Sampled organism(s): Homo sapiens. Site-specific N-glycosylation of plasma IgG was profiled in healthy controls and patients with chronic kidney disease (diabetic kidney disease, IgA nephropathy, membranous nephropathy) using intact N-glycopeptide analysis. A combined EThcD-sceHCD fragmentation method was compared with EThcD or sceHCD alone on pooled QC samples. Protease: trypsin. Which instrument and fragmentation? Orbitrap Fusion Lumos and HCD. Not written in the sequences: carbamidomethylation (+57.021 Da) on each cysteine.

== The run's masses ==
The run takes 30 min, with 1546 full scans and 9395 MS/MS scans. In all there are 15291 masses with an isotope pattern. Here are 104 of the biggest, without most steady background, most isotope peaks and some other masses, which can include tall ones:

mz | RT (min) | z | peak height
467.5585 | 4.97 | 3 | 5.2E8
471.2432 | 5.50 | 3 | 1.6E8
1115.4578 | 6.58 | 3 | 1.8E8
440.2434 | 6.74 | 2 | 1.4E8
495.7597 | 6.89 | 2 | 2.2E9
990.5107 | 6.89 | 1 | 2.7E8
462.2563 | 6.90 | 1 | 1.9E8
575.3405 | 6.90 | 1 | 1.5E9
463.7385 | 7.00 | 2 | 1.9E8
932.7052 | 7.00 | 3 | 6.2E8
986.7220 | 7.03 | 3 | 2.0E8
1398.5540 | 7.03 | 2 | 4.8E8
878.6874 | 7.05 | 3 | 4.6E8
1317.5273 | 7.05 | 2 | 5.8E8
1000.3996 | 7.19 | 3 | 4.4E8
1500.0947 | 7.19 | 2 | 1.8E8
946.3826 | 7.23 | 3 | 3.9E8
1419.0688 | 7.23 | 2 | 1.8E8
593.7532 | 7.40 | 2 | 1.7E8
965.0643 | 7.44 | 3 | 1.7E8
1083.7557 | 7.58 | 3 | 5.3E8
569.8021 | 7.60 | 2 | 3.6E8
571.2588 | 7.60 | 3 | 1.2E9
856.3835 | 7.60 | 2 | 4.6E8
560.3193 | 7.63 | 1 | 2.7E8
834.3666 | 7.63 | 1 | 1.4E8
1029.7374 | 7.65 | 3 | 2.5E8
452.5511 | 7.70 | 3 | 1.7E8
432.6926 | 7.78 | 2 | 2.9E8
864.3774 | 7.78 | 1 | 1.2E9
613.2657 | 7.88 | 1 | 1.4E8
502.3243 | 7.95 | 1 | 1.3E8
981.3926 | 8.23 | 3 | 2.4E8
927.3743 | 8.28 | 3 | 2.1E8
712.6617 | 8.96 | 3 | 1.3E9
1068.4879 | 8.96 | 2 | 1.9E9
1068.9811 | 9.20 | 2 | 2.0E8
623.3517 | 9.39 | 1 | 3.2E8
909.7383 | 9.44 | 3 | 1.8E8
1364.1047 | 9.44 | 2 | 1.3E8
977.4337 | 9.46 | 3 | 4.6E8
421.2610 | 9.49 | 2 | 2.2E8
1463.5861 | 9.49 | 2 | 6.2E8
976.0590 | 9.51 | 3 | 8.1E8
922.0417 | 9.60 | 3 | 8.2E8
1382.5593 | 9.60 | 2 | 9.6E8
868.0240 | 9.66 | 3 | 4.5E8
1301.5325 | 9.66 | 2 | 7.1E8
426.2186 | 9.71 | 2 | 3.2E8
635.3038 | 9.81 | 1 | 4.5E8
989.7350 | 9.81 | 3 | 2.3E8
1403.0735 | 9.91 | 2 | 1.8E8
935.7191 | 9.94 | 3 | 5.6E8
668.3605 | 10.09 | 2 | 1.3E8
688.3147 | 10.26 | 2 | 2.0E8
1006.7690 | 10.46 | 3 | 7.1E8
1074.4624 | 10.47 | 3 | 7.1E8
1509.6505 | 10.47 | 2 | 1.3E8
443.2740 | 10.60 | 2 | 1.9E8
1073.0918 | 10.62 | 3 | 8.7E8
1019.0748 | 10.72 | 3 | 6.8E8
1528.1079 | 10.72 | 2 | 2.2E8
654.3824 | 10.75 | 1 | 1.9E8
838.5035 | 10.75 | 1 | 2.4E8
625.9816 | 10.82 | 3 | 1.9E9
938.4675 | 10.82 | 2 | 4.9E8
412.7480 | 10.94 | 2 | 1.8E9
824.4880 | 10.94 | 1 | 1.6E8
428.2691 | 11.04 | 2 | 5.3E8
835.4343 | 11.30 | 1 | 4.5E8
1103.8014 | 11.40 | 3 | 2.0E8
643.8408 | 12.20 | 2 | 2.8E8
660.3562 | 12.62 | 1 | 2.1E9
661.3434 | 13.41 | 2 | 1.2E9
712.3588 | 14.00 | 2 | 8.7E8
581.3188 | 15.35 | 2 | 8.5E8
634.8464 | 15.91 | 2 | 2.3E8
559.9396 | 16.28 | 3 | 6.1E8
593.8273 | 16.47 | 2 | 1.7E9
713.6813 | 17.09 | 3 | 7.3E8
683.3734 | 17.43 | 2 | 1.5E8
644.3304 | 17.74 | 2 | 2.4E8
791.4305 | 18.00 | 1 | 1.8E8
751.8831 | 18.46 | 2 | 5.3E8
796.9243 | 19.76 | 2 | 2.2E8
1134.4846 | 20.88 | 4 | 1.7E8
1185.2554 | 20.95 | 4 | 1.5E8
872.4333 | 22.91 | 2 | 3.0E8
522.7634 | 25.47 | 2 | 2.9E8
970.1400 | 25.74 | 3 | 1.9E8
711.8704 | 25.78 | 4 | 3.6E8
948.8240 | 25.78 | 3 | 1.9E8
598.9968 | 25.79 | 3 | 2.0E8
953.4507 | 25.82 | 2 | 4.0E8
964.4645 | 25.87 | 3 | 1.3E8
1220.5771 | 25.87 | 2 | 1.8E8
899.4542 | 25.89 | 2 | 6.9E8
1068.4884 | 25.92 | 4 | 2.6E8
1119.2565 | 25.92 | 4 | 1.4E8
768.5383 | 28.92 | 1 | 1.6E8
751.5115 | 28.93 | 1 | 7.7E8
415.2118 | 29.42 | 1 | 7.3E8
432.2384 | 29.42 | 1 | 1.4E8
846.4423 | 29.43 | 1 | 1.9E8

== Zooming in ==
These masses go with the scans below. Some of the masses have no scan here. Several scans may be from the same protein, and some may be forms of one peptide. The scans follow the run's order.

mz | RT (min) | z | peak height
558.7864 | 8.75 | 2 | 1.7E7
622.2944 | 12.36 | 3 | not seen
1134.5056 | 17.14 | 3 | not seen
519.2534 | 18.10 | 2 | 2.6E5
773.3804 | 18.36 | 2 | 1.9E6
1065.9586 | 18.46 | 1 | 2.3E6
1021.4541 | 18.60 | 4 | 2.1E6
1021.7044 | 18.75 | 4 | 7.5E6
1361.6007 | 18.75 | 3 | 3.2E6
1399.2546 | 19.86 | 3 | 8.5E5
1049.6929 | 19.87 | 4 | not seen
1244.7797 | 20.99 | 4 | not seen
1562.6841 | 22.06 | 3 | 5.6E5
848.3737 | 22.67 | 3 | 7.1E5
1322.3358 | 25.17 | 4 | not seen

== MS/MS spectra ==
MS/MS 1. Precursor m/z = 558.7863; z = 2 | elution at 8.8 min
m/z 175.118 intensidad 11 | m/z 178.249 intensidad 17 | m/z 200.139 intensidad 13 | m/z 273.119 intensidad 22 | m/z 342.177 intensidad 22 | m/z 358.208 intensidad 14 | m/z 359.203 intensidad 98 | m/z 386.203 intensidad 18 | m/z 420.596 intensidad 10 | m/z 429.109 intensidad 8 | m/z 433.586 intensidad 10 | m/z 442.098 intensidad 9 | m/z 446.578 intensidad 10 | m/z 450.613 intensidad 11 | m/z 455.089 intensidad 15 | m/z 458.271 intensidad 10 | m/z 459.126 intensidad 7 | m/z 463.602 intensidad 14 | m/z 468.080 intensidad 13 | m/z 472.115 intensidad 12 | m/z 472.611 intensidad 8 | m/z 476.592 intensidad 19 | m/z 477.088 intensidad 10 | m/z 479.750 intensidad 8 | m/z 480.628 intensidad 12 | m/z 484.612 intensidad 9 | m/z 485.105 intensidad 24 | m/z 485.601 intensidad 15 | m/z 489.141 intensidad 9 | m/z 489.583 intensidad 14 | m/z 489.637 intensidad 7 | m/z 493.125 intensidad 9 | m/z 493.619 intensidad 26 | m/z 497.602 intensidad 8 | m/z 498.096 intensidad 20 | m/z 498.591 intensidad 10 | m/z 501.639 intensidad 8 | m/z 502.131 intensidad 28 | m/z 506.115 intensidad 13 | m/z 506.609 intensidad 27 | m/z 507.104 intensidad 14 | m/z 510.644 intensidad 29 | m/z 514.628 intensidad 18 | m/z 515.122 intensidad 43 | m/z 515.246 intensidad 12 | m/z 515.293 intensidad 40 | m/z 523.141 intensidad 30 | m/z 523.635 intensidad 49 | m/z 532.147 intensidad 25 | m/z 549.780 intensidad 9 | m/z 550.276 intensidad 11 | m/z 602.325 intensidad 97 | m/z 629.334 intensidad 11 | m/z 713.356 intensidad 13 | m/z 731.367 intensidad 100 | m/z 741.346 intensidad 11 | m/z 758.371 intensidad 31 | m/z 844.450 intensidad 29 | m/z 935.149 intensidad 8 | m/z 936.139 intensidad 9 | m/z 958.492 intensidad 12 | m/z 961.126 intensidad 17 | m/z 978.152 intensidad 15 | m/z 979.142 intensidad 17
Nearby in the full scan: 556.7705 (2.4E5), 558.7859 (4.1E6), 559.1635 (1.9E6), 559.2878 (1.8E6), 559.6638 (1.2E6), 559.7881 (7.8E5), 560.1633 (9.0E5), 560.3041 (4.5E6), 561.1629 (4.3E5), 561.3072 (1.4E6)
Assignments:
ion	m/z
y1+ +R	175.118
y5+	602.325
y6+ +E	731.367
y7+ +L	844.450
b3+ +GSQ	273.119
b4+ +L	386.203
b5+ +E	515.246
y6-H2O+	713.356
a4+	358.208
prec-H2O++	549.780
prec-NH3++	550.276
Interpretation: GSQLEDQALR [low]
Source protein: Uncharacterized protein ZSWIM9 (ZSWIM9, Q86XI8), if the peptide is right

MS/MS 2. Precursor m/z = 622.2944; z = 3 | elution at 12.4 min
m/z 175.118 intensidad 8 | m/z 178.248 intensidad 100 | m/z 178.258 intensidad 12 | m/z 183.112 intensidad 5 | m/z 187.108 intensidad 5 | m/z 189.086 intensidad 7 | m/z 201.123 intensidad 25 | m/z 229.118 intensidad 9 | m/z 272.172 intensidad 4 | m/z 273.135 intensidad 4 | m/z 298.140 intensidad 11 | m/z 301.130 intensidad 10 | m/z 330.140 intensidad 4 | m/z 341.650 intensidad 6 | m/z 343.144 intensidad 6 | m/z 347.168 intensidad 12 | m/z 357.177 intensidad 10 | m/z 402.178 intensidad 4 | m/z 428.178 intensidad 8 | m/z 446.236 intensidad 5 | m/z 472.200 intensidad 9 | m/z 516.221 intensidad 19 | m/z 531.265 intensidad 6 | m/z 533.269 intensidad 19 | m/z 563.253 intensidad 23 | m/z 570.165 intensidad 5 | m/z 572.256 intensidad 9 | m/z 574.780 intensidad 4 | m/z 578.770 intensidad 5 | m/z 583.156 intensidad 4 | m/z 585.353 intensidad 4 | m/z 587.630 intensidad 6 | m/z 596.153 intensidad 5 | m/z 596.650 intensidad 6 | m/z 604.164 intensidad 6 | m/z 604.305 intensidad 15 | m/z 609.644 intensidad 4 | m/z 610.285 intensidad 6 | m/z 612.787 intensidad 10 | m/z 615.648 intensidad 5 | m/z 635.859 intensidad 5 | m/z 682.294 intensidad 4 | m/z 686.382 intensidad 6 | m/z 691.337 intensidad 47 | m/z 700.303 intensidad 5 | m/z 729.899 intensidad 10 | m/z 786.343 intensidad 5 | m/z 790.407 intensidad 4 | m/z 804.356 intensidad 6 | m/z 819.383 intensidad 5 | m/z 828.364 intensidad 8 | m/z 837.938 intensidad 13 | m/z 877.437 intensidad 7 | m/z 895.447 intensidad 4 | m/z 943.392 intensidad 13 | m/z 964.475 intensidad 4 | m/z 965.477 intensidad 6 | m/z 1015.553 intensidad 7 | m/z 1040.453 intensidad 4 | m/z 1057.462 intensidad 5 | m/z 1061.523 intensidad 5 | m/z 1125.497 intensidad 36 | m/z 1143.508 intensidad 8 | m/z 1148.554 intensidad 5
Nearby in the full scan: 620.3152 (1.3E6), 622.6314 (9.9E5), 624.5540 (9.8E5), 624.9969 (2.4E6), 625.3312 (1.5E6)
Assignments:
ion	m/z
y1+ +R	175.118
y3+ +GD	347.168
y4+ +V	446.236
y5+ +S	533.269
y6+ +A	604.305
y7+ +S	691.337
y8+ +V	790.407
y9+ +S	877.437
y10+ +S	964.475
y11+ +P	1061.523
y11++	531.265
y12+ +S	1148.554
y12++	574.780
b2+ +DI	229.118
b3+ +Q	357.177
b7+	804.356
y3-NH3+	330.140
b6-NH3+	700.303
b7-H2O+	786.343
b10-H2O+	1057.462
a2+	201.123
Interpretation: DIQMTQSPSSVSASVGDR [very high]
Source protein: Immunoglobulin kappa variable 1D-12 (IGKV1D-12, P01611) (or a close relative)

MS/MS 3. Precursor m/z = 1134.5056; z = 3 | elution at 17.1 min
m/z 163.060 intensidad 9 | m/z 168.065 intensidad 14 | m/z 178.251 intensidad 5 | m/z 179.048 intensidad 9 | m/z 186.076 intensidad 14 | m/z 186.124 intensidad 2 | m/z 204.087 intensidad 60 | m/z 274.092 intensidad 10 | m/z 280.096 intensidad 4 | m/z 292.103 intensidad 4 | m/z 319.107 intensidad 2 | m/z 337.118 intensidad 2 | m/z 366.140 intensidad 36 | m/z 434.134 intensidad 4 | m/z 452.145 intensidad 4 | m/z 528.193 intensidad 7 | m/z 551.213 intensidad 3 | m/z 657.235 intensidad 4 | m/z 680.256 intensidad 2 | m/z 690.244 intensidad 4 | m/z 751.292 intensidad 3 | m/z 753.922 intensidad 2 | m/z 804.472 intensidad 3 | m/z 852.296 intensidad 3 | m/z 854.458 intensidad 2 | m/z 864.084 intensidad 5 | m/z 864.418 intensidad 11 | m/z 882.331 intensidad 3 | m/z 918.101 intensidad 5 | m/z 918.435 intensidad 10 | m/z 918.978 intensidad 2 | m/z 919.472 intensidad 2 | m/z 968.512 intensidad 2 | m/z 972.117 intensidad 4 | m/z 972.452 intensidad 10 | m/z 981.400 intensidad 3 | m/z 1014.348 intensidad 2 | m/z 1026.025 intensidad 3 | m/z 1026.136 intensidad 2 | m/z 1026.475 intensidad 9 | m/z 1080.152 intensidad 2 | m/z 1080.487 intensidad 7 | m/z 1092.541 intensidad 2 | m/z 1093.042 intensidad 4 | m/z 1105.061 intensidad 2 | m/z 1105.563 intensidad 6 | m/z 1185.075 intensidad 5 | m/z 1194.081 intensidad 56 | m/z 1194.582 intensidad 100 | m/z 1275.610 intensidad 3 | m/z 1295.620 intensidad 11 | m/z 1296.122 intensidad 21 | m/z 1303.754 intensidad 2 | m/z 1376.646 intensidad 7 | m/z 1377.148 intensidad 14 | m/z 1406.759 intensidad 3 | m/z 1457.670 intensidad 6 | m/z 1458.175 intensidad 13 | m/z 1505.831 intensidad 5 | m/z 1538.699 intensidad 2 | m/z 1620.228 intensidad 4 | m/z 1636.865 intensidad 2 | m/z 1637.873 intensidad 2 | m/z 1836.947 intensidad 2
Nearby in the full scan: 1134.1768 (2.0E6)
Assignments: none made
Interpretation: unknown

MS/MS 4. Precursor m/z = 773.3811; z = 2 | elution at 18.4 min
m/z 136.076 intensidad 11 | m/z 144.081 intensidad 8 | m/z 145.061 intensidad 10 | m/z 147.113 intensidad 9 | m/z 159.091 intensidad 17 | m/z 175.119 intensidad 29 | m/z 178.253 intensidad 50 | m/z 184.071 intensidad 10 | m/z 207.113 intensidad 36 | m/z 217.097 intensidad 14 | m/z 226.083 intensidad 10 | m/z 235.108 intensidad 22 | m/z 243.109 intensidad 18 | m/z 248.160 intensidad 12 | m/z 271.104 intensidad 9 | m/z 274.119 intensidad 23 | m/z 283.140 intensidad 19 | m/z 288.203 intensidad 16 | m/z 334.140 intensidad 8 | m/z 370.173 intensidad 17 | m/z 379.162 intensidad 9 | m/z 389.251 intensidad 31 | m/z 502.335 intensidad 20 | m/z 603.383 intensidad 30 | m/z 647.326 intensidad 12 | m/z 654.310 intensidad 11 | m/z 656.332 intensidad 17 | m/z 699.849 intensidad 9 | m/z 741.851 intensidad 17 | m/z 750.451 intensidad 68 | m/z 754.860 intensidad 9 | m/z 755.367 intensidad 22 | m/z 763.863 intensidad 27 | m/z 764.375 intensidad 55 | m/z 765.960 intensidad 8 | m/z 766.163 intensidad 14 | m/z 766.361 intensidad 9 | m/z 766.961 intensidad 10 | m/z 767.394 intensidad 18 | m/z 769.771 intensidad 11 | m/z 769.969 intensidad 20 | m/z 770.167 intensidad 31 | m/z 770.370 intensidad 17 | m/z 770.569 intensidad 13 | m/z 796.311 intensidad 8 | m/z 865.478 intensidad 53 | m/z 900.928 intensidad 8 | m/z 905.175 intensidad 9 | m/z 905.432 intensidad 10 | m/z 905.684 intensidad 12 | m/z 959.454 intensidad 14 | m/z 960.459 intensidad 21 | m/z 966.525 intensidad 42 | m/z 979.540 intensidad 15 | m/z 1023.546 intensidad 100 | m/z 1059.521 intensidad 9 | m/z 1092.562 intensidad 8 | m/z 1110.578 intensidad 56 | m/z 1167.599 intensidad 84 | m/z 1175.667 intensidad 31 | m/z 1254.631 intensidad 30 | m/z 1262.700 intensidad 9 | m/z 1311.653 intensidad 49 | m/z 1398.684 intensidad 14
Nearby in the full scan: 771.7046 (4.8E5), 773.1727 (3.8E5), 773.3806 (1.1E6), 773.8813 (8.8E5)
Assignments: none made
Interpretation: none found

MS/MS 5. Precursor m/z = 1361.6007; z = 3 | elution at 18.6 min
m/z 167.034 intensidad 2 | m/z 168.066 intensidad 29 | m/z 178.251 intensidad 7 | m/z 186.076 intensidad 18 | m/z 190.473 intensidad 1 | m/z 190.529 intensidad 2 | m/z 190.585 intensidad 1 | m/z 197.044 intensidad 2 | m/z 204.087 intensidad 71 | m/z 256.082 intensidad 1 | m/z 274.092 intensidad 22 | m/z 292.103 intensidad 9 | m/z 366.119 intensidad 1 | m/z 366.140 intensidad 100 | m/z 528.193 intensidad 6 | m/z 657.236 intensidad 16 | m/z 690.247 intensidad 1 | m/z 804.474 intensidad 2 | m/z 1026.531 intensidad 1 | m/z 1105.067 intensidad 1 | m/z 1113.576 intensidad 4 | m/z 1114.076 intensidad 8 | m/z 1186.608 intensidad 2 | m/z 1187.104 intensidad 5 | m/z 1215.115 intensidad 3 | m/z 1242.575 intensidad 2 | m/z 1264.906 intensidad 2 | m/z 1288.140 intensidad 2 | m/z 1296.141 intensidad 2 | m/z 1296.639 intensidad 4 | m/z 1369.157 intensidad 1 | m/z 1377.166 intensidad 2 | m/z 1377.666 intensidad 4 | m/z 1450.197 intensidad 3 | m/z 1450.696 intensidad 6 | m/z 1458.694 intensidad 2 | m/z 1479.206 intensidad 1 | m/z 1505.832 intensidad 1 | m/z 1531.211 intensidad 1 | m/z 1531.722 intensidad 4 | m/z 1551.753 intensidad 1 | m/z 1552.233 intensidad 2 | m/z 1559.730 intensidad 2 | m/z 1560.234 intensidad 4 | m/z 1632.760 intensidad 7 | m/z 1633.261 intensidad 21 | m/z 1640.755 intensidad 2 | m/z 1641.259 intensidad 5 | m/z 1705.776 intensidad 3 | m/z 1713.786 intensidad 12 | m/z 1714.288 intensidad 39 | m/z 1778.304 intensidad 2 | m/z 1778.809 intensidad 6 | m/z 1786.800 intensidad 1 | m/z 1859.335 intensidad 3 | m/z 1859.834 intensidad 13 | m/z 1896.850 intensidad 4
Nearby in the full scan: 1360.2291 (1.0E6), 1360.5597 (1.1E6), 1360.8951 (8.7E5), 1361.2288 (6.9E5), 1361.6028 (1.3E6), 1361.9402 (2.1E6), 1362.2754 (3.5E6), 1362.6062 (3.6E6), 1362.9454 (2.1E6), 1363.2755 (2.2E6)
Assignments: none made
Interpretation: not identified

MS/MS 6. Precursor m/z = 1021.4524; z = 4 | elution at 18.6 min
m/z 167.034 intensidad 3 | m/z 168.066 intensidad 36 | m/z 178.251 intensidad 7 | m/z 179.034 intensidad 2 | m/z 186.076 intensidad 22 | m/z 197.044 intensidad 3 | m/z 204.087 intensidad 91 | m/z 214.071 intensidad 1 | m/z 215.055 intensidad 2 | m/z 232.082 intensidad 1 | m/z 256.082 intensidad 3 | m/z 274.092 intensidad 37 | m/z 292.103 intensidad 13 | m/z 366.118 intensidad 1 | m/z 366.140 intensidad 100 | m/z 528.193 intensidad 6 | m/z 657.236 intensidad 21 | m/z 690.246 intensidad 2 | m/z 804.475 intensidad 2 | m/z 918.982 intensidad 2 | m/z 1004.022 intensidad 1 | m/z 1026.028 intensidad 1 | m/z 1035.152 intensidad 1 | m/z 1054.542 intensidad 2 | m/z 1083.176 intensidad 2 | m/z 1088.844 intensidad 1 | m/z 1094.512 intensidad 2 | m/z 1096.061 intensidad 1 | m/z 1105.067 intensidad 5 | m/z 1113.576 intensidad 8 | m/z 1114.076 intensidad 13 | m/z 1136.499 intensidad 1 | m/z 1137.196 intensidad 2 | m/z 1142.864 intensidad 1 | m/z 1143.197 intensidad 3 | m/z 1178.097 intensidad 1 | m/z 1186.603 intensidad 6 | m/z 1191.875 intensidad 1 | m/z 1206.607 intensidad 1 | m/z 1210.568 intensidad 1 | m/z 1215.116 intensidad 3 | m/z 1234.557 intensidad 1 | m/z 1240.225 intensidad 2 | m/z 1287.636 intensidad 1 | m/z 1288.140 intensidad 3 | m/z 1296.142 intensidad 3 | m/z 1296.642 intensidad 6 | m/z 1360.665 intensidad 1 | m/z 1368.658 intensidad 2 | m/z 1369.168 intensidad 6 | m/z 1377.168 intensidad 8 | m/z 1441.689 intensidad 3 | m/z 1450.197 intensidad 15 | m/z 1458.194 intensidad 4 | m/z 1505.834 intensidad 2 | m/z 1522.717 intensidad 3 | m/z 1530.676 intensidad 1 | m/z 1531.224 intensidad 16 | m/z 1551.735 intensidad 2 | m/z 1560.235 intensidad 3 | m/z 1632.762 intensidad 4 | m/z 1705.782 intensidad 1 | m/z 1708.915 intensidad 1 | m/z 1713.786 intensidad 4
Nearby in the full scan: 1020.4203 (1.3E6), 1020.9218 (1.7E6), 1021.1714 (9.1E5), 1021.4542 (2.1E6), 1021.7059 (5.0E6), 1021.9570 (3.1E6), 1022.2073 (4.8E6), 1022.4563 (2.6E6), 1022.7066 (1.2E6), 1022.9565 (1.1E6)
Assignments: none made
Interpretation: no confident match

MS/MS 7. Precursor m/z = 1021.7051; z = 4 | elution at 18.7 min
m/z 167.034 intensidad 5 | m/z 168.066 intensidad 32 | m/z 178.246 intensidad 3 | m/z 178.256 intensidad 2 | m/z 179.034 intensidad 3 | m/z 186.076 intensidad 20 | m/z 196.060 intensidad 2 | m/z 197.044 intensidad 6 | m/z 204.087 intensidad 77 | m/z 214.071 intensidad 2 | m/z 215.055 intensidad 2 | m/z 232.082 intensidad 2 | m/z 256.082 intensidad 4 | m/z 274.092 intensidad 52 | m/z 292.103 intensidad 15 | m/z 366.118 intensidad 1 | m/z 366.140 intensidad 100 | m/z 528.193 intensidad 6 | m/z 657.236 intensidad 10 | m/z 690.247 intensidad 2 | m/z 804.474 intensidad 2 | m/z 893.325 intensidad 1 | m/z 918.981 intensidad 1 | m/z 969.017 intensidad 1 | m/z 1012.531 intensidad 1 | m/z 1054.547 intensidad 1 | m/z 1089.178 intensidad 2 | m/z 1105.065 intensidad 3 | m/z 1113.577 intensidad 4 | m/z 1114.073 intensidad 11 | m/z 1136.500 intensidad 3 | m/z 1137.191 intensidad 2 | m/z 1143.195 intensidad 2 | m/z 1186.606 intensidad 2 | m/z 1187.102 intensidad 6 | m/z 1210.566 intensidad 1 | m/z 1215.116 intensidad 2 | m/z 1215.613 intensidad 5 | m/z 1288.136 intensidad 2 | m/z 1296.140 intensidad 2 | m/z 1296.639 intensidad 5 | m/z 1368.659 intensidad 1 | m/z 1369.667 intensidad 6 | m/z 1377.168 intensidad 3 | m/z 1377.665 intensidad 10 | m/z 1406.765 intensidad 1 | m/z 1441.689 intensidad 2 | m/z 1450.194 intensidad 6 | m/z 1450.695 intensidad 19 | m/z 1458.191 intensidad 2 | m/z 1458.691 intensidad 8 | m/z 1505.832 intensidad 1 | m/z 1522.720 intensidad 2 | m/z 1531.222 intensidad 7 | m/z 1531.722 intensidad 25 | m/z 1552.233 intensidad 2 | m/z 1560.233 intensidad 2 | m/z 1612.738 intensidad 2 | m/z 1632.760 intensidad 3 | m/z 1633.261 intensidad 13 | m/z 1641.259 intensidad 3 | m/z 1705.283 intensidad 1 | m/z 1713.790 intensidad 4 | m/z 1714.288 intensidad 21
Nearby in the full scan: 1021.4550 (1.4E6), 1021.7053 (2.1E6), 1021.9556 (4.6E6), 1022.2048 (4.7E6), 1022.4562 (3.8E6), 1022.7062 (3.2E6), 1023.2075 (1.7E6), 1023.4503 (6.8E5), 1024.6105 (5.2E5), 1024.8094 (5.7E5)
Assignments: none made
Interpretation: no reliable match

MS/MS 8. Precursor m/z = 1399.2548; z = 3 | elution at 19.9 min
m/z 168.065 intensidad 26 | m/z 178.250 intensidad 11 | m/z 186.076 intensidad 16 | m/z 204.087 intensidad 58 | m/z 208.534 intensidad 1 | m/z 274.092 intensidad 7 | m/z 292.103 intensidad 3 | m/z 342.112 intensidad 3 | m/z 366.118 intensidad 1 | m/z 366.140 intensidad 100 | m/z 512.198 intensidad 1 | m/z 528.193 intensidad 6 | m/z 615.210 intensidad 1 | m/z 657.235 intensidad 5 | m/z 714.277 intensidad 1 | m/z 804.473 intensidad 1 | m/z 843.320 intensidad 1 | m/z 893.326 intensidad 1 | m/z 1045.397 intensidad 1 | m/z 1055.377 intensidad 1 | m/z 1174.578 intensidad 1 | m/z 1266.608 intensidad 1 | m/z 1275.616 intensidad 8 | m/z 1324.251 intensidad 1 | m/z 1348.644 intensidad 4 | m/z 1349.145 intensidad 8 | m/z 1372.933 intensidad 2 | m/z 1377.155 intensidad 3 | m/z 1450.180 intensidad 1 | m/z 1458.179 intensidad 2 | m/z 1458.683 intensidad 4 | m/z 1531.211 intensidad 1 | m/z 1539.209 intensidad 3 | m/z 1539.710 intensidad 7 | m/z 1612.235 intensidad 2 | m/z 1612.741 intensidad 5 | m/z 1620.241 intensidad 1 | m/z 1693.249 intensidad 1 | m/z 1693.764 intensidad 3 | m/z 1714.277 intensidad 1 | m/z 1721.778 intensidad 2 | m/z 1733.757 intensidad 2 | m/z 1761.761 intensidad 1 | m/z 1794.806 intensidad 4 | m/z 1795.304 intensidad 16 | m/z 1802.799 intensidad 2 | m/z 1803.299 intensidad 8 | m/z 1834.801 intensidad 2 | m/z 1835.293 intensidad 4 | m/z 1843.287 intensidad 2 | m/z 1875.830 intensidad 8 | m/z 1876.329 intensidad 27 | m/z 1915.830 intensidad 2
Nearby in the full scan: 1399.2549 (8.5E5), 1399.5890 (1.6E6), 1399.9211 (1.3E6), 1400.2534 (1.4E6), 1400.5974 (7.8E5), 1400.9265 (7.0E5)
Assignments:
ion	m/z
y2+ +CY	342.112
y5+ +DGT	615.210
y6+ +V	714.277
y7+ +E	843.320
y9+ +MA	1045.397
b8+	804.473
ox HexNAc-2H2O	168.065
ox HexNAc-H2O	186.076
ox HexNAc	204.087
ox HexHexNAc	366.140
ox HexHexNAcFuc	512.198
ox Hex2HexNAc	528.193
Y1++	1275.616
Y1+Fuc++	1348.644
Y2++	1377.155
Y2+Fuc++	1450.180
Y3++	1458.179
Y4++	1539.209
Y5++	1620.241
Y1+Fuc++ iso1	1349.145
Y3++ iso1	1458.683
Y4++ iso1	1539.710
Interpretation: LAGKPTHVNVSVVMAEVDGTCY, glycosylated (about 1849 Da of glycan, composition uncertain) [high]
Source protein: Isoform 1 of Immunoglobulin heavy constant alpha 1 (IGHA1, P01876-1)

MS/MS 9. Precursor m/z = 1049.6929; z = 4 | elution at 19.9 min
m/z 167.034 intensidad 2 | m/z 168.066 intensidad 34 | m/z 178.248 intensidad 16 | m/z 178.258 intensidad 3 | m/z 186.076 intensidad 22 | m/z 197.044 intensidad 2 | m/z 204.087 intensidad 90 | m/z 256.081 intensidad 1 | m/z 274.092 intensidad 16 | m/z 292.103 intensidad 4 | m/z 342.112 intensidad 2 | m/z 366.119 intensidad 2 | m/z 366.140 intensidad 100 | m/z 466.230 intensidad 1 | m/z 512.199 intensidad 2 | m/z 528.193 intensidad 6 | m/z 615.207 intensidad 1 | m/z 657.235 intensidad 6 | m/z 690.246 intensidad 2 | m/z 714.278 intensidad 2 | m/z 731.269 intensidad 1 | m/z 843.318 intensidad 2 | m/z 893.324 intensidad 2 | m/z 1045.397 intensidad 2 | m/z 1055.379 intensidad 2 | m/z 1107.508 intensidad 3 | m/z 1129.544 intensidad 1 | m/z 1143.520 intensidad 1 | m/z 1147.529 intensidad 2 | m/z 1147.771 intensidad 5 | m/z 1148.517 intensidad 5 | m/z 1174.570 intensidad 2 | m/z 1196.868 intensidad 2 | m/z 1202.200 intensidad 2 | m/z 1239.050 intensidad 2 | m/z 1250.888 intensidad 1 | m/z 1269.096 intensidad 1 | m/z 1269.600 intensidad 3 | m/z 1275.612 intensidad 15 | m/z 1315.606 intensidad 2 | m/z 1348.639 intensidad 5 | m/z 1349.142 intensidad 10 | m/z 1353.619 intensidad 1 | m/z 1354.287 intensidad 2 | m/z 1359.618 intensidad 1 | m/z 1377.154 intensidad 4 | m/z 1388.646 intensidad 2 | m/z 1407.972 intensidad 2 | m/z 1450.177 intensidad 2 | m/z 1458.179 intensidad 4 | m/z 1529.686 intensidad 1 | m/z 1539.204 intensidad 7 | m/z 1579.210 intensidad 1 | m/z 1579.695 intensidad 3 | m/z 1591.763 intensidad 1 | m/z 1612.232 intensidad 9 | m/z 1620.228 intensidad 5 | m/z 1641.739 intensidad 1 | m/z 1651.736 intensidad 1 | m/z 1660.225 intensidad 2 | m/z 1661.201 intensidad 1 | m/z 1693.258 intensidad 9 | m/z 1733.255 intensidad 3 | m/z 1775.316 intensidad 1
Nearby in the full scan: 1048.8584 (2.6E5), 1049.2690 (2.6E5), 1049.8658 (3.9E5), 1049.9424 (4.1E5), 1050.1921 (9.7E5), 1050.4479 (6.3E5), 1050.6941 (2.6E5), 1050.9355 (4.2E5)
Assignments:
ion	m/z
y2+ +CY	342.112
y5+ +DGT	615.207
y6+ +V	714.278
y7+ +E	843.318
y9+ +MA	1045.397
ox HexNAc-2H2O	168.066
ox HexNAc-H2O	186.076
ox HexNAc	204.087
ox HexHexNAc	366.140
ox HexHexNAcFuc	512.199
ox Hex2HexNAc	528.193
Y1++	1275.612
Y1+Fuc++	1348.639
Y2++	1377.154
Y2+Fuc++	1450.177
Y3++	1458.179
Y4++	1539.204
Y5++	1620.228
Y1+Fuc++ iso1	1349.142
Interpretation: LAGKPTHVNVSVVMAEVDGTCY with an N-glycan of about 1849 Da, composition not settled [high]
Source protein: Isoform 1 of Immunoglobulin heavy constant alpha 1 (IGHA1, P01876-1)

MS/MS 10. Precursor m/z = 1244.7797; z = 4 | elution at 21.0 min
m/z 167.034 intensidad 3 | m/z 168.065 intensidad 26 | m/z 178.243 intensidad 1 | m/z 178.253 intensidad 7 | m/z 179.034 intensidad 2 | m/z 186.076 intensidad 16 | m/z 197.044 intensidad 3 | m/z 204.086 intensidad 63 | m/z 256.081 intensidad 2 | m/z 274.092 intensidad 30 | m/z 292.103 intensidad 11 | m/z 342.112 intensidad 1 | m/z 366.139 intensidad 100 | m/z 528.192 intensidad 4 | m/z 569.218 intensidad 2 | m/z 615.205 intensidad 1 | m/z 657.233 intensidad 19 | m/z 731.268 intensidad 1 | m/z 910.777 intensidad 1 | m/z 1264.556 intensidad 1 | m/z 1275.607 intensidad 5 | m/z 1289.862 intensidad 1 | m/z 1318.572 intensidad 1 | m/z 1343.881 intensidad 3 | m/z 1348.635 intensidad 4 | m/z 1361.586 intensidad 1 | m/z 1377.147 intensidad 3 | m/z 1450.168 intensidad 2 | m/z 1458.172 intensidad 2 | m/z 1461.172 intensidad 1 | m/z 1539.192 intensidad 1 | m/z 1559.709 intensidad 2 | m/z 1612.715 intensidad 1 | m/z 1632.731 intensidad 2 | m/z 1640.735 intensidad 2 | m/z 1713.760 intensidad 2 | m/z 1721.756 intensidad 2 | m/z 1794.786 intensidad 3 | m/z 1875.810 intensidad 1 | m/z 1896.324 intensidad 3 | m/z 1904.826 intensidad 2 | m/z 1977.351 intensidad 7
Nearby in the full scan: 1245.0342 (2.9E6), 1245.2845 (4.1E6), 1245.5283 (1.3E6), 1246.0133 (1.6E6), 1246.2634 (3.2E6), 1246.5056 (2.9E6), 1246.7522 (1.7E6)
Assignments: none made
Interpretation: none found

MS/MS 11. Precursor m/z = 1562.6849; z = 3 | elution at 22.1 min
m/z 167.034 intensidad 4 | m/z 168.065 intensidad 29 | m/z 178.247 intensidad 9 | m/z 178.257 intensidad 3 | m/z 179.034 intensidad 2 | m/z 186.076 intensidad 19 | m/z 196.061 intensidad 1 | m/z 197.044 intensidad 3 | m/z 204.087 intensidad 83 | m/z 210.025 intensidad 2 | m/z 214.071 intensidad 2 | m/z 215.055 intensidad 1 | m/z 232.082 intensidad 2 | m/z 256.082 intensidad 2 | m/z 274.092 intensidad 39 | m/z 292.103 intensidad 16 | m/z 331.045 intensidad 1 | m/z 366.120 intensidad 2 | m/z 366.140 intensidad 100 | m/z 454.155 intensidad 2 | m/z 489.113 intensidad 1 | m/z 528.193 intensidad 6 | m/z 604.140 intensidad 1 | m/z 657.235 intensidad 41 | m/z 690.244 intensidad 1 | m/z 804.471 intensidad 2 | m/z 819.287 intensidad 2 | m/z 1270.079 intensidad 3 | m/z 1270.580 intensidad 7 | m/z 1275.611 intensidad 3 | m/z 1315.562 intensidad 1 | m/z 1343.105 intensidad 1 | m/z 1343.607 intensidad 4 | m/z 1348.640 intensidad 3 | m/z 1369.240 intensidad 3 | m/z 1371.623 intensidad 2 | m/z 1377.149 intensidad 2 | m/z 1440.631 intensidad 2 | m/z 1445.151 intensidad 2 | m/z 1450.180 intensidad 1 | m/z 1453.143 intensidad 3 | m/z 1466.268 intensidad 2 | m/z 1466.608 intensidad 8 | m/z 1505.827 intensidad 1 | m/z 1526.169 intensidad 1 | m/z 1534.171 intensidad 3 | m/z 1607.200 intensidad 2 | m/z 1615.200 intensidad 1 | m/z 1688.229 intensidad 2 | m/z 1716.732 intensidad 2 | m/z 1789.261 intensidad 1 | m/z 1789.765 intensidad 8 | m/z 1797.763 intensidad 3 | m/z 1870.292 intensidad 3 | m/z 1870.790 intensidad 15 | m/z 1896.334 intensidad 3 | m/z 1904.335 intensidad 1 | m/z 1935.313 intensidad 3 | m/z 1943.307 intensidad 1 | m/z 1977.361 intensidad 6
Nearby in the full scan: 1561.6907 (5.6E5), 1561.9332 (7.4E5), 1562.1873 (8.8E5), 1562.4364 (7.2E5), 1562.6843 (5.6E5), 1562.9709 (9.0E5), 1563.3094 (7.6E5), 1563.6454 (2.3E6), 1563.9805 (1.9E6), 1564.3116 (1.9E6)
Assignments: none made
Interpretation: no peptide assigned

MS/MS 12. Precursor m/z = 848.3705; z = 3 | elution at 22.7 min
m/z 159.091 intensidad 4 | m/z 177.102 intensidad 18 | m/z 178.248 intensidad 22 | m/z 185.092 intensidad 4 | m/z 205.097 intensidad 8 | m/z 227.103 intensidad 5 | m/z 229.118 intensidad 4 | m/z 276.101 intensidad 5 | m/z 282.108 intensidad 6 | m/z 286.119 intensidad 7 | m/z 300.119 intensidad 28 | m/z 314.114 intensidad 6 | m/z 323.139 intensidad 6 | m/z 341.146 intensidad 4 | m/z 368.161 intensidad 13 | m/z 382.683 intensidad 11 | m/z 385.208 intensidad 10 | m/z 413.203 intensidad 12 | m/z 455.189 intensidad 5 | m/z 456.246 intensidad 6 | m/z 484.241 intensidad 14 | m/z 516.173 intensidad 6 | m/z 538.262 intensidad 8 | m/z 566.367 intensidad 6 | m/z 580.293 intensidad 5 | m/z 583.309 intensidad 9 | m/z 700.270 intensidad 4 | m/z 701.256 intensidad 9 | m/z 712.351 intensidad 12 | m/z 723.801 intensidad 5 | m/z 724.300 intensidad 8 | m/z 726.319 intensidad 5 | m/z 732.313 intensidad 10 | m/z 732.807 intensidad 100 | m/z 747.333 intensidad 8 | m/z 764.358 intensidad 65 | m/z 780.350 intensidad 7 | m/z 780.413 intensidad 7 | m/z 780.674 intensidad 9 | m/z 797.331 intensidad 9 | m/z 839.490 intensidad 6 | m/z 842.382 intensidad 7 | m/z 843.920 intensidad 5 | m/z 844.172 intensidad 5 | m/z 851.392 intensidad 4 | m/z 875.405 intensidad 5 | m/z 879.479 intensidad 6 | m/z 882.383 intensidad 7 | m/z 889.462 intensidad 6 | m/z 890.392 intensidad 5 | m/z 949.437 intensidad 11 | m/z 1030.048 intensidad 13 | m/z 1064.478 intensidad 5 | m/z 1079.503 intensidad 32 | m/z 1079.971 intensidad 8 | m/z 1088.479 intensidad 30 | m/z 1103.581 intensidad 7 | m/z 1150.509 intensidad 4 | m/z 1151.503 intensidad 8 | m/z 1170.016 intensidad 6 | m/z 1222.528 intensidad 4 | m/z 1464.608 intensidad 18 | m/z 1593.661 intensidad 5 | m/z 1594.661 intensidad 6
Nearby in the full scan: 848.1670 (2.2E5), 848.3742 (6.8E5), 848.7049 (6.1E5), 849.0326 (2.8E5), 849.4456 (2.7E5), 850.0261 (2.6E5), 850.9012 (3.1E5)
Assignments: none made
Interpretation: not identified

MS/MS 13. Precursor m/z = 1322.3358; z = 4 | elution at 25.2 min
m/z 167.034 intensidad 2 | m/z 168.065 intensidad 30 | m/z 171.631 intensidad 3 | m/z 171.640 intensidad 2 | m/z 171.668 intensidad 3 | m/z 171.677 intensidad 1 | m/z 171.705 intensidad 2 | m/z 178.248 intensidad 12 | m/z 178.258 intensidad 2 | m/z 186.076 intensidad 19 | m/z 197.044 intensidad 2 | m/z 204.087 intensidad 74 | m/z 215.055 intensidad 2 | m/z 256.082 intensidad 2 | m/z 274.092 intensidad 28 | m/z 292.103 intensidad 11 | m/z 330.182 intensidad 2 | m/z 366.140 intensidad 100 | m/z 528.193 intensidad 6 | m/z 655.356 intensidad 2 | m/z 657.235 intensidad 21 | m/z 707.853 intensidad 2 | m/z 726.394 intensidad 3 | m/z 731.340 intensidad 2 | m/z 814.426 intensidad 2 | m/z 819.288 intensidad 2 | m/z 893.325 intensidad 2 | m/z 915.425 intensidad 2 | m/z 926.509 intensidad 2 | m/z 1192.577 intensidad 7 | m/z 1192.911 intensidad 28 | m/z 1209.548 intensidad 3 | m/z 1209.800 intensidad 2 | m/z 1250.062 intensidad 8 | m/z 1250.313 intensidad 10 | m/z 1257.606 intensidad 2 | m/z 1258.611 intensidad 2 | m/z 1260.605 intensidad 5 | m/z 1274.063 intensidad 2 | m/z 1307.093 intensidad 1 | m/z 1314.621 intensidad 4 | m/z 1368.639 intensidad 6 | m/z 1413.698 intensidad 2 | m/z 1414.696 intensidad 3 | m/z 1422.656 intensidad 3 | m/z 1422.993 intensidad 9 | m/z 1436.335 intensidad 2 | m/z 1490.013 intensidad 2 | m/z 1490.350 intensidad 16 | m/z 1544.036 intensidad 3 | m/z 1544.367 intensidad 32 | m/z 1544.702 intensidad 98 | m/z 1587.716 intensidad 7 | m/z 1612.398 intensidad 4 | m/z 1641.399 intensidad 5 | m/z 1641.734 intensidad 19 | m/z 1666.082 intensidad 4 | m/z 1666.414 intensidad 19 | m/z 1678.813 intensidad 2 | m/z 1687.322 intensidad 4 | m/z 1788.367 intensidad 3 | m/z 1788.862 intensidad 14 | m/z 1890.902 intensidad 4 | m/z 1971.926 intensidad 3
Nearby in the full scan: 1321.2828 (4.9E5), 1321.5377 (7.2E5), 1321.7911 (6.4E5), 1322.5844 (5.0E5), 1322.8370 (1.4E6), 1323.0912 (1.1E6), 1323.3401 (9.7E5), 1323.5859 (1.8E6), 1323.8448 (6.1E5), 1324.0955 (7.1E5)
Assignments: none made
Interpretation: unknown

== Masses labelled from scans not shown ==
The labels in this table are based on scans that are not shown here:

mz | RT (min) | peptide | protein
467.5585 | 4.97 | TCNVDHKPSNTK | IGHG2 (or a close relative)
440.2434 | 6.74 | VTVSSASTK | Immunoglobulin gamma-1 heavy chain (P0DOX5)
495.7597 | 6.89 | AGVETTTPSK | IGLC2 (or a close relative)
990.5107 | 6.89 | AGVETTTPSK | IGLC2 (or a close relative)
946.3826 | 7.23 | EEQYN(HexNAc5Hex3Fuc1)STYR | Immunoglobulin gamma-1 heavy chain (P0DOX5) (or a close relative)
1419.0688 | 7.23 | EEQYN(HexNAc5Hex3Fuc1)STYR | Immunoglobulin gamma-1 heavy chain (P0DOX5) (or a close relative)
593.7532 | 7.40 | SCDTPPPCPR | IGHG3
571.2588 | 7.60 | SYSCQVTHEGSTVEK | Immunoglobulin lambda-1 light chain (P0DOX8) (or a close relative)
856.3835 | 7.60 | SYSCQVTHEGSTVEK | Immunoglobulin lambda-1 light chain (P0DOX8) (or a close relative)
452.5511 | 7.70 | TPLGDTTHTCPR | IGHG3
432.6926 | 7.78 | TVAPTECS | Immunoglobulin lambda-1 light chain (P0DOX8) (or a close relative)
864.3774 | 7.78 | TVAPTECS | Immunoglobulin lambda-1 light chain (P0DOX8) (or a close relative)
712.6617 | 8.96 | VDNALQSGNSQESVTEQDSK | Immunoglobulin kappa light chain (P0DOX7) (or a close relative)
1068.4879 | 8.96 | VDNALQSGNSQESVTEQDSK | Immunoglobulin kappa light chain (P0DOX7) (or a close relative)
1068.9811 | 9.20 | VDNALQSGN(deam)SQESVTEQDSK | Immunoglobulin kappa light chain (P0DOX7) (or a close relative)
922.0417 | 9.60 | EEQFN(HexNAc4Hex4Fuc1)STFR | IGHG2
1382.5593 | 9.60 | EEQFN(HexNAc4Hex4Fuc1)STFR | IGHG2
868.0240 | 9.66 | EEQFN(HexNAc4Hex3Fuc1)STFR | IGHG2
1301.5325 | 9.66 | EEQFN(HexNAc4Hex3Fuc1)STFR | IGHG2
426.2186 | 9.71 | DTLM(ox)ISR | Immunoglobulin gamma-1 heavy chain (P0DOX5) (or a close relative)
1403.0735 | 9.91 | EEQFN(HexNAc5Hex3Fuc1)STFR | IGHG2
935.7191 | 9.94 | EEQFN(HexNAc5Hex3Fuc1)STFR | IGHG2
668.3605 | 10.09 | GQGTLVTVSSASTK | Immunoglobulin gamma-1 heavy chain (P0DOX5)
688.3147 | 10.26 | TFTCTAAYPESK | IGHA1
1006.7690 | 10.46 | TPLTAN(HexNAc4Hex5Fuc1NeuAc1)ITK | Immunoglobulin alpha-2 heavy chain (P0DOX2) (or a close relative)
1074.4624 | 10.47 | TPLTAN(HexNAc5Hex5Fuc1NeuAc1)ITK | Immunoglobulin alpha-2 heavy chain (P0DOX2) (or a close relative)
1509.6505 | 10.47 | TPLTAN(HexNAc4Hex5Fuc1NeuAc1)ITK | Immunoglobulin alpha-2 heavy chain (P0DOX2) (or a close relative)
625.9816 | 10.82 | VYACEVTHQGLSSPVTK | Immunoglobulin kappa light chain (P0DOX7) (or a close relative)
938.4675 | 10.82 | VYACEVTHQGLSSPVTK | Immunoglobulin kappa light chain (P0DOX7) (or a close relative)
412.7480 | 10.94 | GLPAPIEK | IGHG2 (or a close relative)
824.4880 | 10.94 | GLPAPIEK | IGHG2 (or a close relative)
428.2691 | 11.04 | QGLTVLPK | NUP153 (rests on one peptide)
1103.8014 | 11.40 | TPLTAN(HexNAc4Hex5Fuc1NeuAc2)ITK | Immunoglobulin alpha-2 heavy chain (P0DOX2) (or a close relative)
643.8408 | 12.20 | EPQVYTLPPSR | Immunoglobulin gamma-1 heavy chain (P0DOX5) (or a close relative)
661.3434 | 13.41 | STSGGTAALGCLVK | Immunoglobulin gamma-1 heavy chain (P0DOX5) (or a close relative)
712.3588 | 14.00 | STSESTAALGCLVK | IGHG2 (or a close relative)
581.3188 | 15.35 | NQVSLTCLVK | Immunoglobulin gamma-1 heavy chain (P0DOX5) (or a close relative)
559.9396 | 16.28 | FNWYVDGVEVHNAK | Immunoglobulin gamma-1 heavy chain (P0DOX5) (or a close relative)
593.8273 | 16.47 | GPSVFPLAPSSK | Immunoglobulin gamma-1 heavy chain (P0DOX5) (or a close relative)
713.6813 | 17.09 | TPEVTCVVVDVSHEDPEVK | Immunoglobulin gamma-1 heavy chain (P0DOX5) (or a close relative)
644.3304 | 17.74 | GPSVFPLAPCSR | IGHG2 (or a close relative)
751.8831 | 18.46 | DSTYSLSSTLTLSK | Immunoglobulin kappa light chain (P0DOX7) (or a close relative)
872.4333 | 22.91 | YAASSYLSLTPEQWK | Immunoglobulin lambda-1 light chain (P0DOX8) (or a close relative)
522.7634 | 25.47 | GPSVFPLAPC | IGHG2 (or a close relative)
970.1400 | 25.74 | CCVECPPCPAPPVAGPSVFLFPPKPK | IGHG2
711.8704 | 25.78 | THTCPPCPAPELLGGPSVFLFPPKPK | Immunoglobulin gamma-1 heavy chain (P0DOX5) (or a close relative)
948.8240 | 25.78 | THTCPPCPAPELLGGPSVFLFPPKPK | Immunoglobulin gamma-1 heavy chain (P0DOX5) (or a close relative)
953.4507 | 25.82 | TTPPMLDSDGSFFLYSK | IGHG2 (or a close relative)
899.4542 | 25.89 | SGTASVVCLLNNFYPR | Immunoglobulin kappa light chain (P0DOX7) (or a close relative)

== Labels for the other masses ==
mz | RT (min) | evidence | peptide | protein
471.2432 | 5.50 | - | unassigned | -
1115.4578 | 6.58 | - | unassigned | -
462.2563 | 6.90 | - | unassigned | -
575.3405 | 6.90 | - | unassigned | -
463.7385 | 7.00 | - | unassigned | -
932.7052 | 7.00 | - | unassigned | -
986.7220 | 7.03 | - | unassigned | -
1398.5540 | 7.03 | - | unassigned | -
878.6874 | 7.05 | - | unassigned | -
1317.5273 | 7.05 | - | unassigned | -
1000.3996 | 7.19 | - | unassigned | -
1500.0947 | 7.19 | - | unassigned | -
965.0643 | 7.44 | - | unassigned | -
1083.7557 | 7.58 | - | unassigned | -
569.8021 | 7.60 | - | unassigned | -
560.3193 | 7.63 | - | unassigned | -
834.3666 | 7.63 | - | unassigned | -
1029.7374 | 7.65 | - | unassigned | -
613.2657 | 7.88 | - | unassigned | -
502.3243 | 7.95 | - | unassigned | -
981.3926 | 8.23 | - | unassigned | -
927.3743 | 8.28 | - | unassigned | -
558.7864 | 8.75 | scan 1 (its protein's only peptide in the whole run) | GSQLEDQALR (uncertain) | ZSWIM9, if the peptide is right (rests on one peptide)
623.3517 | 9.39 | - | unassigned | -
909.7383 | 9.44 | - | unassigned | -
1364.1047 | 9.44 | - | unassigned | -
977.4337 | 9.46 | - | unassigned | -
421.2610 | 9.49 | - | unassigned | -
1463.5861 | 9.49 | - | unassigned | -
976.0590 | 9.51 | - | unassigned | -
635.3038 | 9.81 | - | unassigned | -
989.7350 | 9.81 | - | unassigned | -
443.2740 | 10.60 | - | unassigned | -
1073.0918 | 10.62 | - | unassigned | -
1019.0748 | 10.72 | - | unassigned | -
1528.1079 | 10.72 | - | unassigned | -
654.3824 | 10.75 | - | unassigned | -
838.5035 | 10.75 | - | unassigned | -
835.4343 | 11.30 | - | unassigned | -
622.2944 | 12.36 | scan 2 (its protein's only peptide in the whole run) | DIQMTQSPSSVSASVGDR | IGKV1D-12 (or a close relative) (rests on one peptide)
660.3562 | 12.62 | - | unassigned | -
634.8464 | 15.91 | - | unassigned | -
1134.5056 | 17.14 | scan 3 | unassigned | -
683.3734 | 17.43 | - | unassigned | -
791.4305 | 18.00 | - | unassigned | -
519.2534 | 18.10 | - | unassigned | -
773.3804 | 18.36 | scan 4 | unassigned | -
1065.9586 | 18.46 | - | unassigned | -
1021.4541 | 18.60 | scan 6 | unassigned | -
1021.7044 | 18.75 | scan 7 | unassigned | -
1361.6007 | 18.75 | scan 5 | unassigned | -
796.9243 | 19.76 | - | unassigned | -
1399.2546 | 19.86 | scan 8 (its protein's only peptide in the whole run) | LAGKPTHVNVSVVMAEVDGTCY with an N-glycan of about 1849 Da, composition not settled | IGHA1 (rests on one peptide)
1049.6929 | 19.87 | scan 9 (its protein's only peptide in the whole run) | LAGKPTHVNVSVVMAEVDGTCY plus an N-glycan near 1849 Da; its composition is open | IGHA1 (rests on one peptide)
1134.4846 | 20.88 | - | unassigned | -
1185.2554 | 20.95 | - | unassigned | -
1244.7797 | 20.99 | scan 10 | unassigned | -
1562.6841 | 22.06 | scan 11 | unassigned | -
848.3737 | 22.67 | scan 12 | unassigned | -
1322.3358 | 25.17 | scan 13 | unassigned | -
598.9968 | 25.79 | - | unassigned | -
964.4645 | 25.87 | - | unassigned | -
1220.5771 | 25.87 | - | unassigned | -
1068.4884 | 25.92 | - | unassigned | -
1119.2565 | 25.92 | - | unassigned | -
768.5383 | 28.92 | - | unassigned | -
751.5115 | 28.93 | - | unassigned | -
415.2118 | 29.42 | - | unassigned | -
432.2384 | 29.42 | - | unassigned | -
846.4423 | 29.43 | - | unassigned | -